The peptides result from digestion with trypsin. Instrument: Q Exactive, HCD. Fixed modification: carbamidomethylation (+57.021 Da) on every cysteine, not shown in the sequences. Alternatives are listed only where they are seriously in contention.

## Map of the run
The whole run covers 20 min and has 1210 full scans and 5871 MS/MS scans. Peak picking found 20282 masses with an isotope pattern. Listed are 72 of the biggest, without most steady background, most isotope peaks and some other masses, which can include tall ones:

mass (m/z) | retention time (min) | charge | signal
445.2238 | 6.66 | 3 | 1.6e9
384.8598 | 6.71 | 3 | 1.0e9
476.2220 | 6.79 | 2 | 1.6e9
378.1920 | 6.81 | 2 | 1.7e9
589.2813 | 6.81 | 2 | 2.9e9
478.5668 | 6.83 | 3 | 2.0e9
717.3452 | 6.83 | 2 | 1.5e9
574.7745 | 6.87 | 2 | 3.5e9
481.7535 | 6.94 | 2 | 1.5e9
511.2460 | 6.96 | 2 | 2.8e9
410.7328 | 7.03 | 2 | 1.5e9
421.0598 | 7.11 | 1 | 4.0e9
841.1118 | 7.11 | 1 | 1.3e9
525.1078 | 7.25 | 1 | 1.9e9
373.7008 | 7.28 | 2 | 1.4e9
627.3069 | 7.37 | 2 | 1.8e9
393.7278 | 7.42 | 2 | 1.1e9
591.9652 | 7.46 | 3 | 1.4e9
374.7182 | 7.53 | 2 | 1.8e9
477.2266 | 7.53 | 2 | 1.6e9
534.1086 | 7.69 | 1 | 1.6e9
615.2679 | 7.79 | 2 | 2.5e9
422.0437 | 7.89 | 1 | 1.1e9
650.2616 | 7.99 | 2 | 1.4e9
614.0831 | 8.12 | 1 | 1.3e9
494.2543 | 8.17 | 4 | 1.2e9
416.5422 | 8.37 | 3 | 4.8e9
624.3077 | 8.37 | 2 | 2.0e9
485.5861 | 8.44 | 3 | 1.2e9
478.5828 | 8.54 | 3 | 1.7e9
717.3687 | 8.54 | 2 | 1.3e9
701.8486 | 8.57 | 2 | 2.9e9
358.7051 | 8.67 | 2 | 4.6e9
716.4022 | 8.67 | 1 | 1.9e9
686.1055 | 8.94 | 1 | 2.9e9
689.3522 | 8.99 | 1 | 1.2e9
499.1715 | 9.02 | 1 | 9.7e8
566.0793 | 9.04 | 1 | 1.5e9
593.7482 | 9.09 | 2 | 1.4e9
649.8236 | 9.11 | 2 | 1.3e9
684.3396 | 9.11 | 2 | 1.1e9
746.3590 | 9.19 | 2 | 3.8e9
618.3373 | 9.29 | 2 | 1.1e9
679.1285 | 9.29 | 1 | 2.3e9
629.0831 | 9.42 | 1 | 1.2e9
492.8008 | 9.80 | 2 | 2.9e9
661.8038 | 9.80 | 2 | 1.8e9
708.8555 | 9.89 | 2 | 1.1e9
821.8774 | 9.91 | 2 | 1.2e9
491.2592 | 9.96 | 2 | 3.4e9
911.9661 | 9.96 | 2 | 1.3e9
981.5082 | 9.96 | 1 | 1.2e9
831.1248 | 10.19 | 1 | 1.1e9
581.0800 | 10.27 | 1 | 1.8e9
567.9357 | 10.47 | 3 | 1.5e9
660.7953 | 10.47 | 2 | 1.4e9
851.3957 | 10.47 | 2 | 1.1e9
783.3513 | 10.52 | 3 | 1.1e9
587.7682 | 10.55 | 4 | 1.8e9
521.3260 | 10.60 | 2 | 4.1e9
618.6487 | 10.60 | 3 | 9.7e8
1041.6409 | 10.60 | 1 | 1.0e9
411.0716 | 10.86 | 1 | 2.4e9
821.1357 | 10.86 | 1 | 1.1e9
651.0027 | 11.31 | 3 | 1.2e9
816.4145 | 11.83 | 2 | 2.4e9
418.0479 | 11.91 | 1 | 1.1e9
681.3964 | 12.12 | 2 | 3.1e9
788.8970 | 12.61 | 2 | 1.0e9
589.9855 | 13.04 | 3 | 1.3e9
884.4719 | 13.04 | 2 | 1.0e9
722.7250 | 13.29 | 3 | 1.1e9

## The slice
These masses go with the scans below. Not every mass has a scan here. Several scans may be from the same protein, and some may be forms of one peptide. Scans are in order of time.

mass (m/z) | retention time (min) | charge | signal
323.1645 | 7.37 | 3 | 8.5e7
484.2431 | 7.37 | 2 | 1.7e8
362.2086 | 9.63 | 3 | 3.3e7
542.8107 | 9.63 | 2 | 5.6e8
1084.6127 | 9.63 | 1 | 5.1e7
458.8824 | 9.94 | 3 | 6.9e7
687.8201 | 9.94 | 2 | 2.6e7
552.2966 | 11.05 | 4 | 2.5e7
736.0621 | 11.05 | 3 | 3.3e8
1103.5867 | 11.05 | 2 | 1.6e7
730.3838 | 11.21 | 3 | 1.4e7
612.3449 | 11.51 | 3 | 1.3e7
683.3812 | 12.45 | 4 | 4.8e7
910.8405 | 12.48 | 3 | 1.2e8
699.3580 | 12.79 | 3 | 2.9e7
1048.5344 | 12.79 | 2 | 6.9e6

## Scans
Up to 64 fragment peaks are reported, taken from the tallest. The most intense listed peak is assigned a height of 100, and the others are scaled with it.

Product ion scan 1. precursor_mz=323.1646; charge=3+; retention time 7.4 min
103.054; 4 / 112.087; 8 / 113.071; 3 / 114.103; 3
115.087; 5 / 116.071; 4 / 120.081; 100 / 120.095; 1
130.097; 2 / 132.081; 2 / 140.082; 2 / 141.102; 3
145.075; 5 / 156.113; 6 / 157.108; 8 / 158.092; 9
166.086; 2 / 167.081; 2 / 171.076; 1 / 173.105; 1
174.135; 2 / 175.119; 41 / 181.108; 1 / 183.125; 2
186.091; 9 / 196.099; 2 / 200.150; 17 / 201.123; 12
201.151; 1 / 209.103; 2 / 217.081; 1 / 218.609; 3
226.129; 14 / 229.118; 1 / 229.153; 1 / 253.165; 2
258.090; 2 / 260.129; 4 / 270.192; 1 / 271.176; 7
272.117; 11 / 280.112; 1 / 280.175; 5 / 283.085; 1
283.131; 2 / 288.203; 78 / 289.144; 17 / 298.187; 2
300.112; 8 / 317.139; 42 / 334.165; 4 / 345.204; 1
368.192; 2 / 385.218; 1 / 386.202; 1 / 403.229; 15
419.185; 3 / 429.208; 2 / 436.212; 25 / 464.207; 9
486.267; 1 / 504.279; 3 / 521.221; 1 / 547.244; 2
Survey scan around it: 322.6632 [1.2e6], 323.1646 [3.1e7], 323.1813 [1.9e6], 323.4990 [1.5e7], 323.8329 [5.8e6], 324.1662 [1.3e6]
Call: RCFTDIR - 0.98
Identified fragments:
112.087  imm. R-NH3
120.081  imm. F
157.108  y1-H2O
158.092  y1-NH3
175.119  y1
201.123  int(DI-CO)
217.081  int(TD)
229.118  int(DI)
270.192  y2-H2O
271.176  y2-NH3
283.131  b4^2
288.203  y2
289.144  a2
300.112  b2-NH3
317.139  b2
385.218  y3-H2O
386.202  y3-NH3
403.229  y3
436.212  a3
464.207  b3
486.267  y4-H2O
504.279  y4
547.244  b4-H2O

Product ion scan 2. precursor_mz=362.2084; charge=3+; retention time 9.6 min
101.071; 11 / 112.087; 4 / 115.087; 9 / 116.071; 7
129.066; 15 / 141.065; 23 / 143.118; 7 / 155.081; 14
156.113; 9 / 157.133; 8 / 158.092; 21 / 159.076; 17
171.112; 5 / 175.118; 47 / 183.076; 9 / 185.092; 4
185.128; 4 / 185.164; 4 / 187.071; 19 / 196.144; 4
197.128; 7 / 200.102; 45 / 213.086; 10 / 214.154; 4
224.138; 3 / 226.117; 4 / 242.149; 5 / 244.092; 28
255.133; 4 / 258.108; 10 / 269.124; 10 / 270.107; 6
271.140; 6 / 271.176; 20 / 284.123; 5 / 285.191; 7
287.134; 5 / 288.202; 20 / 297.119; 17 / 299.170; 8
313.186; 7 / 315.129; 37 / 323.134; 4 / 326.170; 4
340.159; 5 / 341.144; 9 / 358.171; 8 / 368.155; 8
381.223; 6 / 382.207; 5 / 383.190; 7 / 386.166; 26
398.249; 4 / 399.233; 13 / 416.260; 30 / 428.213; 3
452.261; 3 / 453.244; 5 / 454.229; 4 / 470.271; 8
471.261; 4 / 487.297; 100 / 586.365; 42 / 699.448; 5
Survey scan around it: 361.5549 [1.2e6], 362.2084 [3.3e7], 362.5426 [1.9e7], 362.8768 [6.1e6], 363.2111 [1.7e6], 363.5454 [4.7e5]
Call: ADAGAIVAQLR - 0.99
Identified fragments:
101.071  imm. Q
112.087  imm. R-NH3
129.066  int(AG)
143.118  int(VA-CO)
157.133  int(AI-CO)
158.092  y1-NH3
159.076  a2
171.112  int(VA)
175.118  y1
185.128  int(AI)
187.071  b2
200.102  int(AQ)
214.154  int(QL-CO)
242.149  int(QL)
244.092  int(DAG)
258.108  b3
271.176  y2-NH3
287.134  a4
288.202  y2
297.119  b4-H2O
299.170  int(VAQ)
313.186  int(AQL)
315.129  b4
358.171  a5
368.155  b5-H2O
386.166  b5
398.249  y3-H2O
399.233  y3-NH3
416.260  y3
470.271  y4-NH3
487.297  y4
586.365  y5
699.448  y6

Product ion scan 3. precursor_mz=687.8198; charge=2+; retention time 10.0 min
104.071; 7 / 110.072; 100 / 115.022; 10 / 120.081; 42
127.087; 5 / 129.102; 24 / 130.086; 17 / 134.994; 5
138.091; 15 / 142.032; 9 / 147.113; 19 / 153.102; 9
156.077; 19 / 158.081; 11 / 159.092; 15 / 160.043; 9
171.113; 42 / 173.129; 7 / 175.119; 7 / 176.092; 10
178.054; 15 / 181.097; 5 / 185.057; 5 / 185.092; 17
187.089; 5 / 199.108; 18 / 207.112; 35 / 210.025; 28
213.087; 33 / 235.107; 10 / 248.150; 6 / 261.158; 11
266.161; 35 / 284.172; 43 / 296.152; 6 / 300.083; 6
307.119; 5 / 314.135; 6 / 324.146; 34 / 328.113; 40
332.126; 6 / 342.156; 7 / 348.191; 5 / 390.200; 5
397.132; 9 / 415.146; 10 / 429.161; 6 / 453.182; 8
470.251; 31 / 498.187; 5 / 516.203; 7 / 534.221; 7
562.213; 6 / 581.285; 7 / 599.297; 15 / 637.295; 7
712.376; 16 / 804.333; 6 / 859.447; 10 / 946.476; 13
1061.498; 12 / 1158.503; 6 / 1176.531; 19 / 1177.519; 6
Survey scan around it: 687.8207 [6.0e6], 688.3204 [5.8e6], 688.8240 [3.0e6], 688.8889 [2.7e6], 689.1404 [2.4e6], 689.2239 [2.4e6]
Call: TPDDSFLEWHK - 0.99
Identified fragments:
110.072  imm. H
120.081  imm. F
129.102  y1-H2O
130.086  y1-NH3
147.113  y1
159.092  imm. W
171.113  a2
181.097  b2-H2O
185.092  int(PD-CO)
199.108  b2
207.112  int(SF-CO)
213.087  int(PD)
235.107  int(SF)
261.158  int(FL)
266.161  y2-H2O
284.172  y2
296.152  int(WH-CO)
314.135  b3
324.146  int(WH)
328.113  int(PDD)
348.191  int(SFL)
390.200  int(FLE)
415.146  int(PDDS)
429.161  b4
470.251  y3
498.187  b5-H2O
562.213  int(PDDSF)
581.285  y4-H2O
599.297  y4
637.295  y10^2
712.376  y5
859.447  y6
946.476  y7
1061.498  y8
1176.531  y9

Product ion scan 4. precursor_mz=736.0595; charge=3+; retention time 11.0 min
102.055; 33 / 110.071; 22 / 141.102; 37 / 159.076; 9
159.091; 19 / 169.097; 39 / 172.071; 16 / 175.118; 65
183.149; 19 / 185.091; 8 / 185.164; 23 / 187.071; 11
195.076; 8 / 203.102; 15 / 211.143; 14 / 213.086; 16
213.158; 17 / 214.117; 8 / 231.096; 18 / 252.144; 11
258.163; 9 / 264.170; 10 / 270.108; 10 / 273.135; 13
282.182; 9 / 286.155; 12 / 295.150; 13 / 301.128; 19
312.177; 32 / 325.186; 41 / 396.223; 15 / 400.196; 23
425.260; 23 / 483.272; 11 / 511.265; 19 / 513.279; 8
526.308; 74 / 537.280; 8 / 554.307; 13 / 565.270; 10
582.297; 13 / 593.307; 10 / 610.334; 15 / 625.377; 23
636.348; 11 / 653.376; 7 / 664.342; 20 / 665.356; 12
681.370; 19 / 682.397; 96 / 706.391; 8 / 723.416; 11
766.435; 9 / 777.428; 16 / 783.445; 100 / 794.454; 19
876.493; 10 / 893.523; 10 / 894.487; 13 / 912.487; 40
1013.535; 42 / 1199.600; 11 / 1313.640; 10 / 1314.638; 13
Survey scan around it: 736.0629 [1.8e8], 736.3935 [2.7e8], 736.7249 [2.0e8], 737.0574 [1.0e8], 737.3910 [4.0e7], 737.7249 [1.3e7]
Call: APLNWVLVNGETETGVTLHR - 0.99
Identified fragments:
102.055  imm. E
110.071  imm. H
141.102  a2
159.076  int(TG)
159.091  imm. W
169.097  b2
172.071  int(NG)
175.118  y1
183.149  int(PL-CO)
185.164  int(VL-CO)
187.071  int(GE)
203.102  int(ET-CO)
211.143  int(PL)
213.086  int(ET-H2O)
213.158  int(VL)
214.117  int(VN)
231.096  int(ET)
264.170  b3-H2O
273.135  int(NW-CO)
282.182  b3
286.155  int(WV)
295.150  y2-NH3
301.128  int(NW)
312.177  y2
325.186  int(PLN)
396.223  b4
400.196  int(NWV)
425.260  y3
511.265  int(PLNW)
513.279  int(LNWV)
526.308  y4
554.307  a5
565.270  b5-NH3
582.297  b5
610.334  int(PLNWV)
625.377  y5
653.376  a6
664.342  b6-NH3
681.370  b6
682.397  y6
723.416  int(PLNWVL)
777.428  b7-NH3
783.445  y7
794.454  b7
876.493  b8-NH3
893.523  b8
912.487  y8
1013.535  y9
1199.600  y11
1313.640  y12
1314.638  y12 13C

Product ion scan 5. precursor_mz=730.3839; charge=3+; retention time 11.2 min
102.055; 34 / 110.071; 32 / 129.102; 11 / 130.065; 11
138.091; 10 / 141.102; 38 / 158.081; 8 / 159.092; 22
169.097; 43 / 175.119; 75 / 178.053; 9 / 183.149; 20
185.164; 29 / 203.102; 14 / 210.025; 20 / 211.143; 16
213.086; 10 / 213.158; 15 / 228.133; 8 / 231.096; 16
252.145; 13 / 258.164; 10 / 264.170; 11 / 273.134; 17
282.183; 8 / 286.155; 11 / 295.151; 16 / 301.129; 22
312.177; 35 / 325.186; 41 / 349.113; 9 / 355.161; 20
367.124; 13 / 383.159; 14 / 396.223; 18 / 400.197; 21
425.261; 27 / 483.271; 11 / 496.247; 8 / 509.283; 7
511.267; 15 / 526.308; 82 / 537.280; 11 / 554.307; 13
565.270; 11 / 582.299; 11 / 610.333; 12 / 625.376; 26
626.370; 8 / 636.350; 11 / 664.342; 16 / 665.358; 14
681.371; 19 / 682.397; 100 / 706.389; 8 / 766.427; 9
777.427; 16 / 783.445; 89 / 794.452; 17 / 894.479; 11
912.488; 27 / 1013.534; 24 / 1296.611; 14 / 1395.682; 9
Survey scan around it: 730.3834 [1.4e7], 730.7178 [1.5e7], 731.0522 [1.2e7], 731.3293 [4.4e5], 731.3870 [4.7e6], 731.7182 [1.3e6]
Compared with scan 4, the neutral mass is about 17.03 Da lighter. The peaks in common include scan 4's y2, y3, y4, y5, y6, y7, y8 and y9. Shifted by that mass: scan 4's y12 to 1296.611.
Call: APLNWVLVN[-17.0265]GETETGVTLHR - 0.70
Identified fragments:
102.055  imm. E
110.071  imm. H
141.102  a2
159.092  imm. W
169.097  b2
175.119  y1
183.149  int(PL-CO)
185.164  int(VL-CO)
203.102  int(ET-CO)
211.143  int(PL)
213.086  int(ET-H2O)
213.158  int(VL)
228.133  int(LN)
231.096  int(ET)
264.170  b3-H2O
273.134  int(NW-CO)
282.183  b3
286.155  int(WV)
295.151  y2-NH3
301.129  int(NW)
312.177  y2
325.186  int(PLN)
396.223  b4
400.197  int(NWV)
425.261  y3
509.283  y4-NH3
511.267  int(PLNW)
526.308  y4
554.307  a5
565.270  b5-NH3
582.299  b5
610.333  int(PLNWV)
625.376  y5
664.342  b6-NH3
681.371  b6
682.397  y6
777.427  b7-NH3
783.445  y7
794.452  b7
894.479  y8-H2O
912.488  y8
1013.534  y9
1296.611  y12
1395.682  y13

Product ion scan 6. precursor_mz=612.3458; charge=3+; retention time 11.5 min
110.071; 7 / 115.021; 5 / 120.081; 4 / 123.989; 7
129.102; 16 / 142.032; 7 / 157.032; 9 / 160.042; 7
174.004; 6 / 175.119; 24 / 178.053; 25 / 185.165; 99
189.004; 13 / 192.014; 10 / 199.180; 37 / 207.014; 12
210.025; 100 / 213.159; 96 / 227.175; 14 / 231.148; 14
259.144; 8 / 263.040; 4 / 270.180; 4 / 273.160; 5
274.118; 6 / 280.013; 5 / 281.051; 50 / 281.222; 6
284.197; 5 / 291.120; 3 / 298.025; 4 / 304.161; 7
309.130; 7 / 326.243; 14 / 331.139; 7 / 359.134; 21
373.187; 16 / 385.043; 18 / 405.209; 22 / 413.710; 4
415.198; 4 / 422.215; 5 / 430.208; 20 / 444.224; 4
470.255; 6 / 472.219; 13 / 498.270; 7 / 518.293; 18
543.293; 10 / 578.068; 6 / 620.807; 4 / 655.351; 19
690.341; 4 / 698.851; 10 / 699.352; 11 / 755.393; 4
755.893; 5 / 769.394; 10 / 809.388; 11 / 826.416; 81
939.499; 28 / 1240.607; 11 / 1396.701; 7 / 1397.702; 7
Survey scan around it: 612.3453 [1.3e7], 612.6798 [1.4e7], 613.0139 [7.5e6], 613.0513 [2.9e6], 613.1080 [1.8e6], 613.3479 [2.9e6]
Call: VLILGVN[-17.0265]GFIGNHLTER - 0.70
Identified fragments:
110.071  imm. H
120.081  imm. F
175.119  y1
185.165  a2
199.180  int(LI-CO)
213.159  b2
227.175  int(LI)
270.180  int(LGV)
284.197  int(ILG)
304.161  y2
309.130  int(GNH)
326.243  b3
405.209  y3
413.710  y7^2
415.198  int(N[-17.0265]GFI)
422.215  int(IGNH)
470.255  y8^2
518.293  y4
620.807  y11^2
655.351  y5
690.341  y13-NH3^2
698.851  y13^2
699.352  y13^2 13C
755.393  y14^2
755.893  y14^2 13C
769.394  y6
809.388  y7-NH3
826.416  y7
939.499  y8
1240.607  y11
1396.701  y13
1397.702  y13 13C

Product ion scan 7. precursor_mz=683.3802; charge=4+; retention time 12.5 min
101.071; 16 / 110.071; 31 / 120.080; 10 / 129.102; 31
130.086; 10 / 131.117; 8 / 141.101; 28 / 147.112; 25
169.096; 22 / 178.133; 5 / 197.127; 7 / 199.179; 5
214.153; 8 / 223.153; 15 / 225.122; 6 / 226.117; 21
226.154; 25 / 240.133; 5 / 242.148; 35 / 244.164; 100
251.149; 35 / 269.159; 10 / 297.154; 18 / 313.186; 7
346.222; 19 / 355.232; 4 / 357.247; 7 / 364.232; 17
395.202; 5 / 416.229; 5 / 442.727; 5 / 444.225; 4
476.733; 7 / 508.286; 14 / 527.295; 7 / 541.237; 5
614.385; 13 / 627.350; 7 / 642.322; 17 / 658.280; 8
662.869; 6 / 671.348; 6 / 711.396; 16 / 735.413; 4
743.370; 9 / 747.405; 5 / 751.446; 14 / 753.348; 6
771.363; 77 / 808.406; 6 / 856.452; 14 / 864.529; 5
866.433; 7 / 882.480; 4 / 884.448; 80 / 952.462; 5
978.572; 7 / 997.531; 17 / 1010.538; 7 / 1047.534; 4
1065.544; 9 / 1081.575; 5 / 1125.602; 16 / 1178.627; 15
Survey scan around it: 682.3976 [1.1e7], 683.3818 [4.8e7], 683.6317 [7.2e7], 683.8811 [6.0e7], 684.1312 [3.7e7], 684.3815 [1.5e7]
Call: HLICDEILQLAPAGAFNLHGSLLPK selected as M+3 - 0.90
Identified fragments:
101.071  imm. Q
110.071  imm. H
120.080  imm. F
129.102  y1-H2O
130.086  y1-NH3
147.112  y1
223.153  a2
226.117  int(PAG)
226.154  y2-H2O
240.133  int(APA)
244.164  y2
251.149  b2
297.154  int(APAG)
313.186  int(QLA)
346.222  b3-H2O
355.232  int(ILQ)
357.247  y3
364.232  b3
395.202  int(LHGS)
444.225  int(PAGAF)
614.385  y6
627.350  y12^2
662.869  y13^2
711.396  y14^2
751.446  y7
864.529  y8
978.572  y9

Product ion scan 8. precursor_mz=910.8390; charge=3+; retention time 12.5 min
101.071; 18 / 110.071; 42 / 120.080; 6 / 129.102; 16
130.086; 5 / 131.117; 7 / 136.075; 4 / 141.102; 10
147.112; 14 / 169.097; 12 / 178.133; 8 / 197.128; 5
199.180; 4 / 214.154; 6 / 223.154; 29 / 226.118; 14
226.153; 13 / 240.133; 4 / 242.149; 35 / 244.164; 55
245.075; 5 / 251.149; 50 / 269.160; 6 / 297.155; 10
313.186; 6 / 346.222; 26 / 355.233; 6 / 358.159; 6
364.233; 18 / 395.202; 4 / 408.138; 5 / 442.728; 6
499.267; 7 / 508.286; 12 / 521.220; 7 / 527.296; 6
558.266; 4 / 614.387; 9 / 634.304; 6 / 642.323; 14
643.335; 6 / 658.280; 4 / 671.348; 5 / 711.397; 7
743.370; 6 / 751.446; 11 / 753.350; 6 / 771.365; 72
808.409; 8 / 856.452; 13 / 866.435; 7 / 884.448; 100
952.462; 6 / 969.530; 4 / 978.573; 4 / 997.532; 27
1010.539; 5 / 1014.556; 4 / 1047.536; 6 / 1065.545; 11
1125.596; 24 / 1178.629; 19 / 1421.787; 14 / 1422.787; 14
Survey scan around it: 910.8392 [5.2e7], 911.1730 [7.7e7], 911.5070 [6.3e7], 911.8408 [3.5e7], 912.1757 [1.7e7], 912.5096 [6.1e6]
Call: HLICDEILQLAPAGAFNLHGSLLPK selected as M+3 - 0.85
Identified fragments:
101.071  imm. Q
110.071  imm. H
120.080  imm. F
129.102  y1-H2O
130.086  y1-NH3
147.112  y1
223.154  a2
226.118  int(PAG)
226.153  y2-H2O
240.133  int(APA)
244.164  y2
251.149  b2
297.155  int(APAG)
313.186  int(QLA)
346.222  b3-H2O
355.233  int(ILQ)
358.159  int(DEI)
364.233  b3
395.202  int(LHGS)
558.266  int(PAGAFN)
614.387  y6
711.397  y14^2
751.446  y7
866.435  b16-H2O^2
978.573  y9
1421.787  y14
1422.787  y14 13C

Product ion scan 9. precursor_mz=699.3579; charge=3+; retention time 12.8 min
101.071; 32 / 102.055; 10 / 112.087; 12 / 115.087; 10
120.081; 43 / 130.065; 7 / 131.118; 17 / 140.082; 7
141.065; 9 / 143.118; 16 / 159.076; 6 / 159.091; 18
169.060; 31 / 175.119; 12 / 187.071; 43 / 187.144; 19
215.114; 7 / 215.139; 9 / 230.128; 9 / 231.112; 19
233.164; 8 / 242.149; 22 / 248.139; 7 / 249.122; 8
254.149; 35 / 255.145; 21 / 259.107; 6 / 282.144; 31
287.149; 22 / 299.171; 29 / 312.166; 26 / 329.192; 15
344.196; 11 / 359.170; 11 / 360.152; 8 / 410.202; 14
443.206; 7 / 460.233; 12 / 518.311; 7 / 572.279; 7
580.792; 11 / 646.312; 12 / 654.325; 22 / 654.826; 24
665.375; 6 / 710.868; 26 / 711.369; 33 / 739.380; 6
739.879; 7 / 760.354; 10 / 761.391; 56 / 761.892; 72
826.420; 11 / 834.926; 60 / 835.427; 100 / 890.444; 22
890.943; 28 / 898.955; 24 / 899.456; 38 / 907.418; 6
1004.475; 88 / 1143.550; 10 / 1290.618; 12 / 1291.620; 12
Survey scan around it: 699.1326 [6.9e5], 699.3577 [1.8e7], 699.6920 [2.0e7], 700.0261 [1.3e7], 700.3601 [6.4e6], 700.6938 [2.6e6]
Call: EGLQFTLFRPFNWMGPR - 0.99
Identified fragments:
101.071  imm. Q
102.055  a1
112.087  imm. R-NH3
120.081  imm. F
159.076  a2
159.091  imm. W
169.060  b2-H2O
175.119  y1
187.071  b2
187.144  int(TL-CO)
215.139  int(TL)
231.112  int(FT-H2O)
242.149  int(LQ)
249.122  int(FT)
255.145  y2-NH3
282.144  b3-H2O
299.171  int(GLQ)
312.166  y3-NH3
329.192  y3
359.170  int(PFN)
410.202  b4-H2O
443.206  y4-NH3
460.233  y4
518.311  int(TLFR)
572.279  y9-NH3^2
580.792  y9^2
646.312  y5
654.325  y10^2
654.826  y10^2 13C
710.868  y11^2
711.369  y11^2 13C
760.354  y6
761.391  y12^2
761.892  y12^2 13C
826.420  y13-NH3^2
834.926  y13^2
835.427  y13^2 13C
890.444  y14-NH3^2
890.943  y14-NH3^2 13C
898.955  y14^2
899.456  y14^2 13C
907.418  y7
1004.475  y8
1143.550  y9-NH3
1290.618  y10-NH3
1291.620  y10-NH3 13C

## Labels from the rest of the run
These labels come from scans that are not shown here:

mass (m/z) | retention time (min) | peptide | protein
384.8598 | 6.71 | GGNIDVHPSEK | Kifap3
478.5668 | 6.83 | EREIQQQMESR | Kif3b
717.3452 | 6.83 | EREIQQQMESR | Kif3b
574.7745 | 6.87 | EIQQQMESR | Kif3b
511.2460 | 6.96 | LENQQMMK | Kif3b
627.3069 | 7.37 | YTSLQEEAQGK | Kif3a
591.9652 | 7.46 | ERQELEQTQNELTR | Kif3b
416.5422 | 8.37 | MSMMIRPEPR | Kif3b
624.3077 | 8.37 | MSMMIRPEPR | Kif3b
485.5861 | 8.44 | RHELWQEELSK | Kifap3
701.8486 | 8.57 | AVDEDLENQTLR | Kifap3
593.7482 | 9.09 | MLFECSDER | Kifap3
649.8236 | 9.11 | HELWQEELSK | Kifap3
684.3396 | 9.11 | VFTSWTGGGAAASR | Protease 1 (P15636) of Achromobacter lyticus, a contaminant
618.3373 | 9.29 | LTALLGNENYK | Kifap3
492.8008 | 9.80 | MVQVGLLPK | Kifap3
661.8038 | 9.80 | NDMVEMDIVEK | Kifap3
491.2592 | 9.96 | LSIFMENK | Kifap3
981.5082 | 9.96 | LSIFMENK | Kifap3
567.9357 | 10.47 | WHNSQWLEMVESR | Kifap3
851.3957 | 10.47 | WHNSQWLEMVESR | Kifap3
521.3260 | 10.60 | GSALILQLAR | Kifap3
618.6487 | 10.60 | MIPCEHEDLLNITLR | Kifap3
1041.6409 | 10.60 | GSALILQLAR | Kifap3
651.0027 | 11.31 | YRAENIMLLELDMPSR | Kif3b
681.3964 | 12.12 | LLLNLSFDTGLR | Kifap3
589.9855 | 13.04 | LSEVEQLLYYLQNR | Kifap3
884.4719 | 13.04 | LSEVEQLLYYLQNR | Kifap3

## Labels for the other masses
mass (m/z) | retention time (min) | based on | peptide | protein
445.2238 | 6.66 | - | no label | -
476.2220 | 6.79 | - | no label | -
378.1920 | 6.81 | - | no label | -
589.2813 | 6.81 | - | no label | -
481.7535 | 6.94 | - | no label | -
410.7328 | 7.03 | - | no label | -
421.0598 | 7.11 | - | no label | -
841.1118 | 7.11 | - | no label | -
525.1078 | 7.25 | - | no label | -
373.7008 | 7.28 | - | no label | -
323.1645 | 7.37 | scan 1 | RCFTDIR | -
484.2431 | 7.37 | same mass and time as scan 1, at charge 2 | RCFTDIR | -
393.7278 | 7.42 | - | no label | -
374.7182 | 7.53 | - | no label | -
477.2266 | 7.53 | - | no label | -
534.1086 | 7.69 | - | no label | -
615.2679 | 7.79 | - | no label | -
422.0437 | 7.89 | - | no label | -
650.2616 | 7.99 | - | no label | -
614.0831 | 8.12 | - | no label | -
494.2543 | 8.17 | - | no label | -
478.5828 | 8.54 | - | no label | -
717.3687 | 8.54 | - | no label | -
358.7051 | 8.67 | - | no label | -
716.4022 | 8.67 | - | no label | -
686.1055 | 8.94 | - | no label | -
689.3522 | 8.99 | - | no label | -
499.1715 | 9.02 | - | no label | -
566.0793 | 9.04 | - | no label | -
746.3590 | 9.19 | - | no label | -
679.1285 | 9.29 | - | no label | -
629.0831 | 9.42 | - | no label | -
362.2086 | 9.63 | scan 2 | ADAGAIVAQLR | -
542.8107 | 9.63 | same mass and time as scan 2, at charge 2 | ADAGAIVAQLR | -
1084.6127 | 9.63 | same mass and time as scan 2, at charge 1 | ADAGAIVAQLR | -
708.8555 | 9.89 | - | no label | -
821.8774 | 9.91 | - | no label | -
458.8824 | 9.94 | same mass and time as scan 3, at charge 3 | TPDDSFLEWHK | -
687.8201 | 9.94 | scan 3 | TPDDSFLEWHK | -
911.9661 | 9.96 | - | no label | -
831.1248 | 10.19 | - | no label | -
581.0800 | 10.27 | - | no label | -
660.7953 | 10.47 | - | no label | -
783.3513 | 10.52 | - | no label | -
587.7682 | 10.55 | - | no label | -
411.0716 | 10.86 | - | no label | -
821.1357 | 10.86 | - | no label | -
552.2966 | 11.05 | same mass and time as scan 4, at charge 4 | APLNWVLVNGETETGVTLHR | -
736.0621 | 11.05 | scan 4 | APLNWVLVNGETETGVTLHR | -
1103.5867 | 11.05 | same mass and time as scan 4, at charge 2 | APLNWVLVNGETETGVTLHR | -
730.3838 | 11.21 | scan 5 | APLNWVLVN[-17.0265]GETETGVTLHR (uncertain) | -
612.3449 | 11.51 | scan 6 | VLILGVN[-17.0265]GFIGNHLTER (uncertain) | -
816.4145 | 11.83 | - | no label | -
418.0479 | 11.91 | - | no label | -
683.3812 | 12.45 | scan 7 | HLICDEILQLAPAGAFNLHGSLLPK selected as M+3 | -
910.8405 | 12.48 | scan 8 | HLICDEILQLAPAGAFNLHGSLLPK selected as M+3 | -
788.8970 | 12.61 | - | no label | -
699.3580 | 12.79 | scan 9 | EGLQFTLFRPFNWMGPR | -
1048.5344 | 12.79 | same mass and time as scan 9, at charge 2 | EGLQFTLFRPFNWMGPR | -
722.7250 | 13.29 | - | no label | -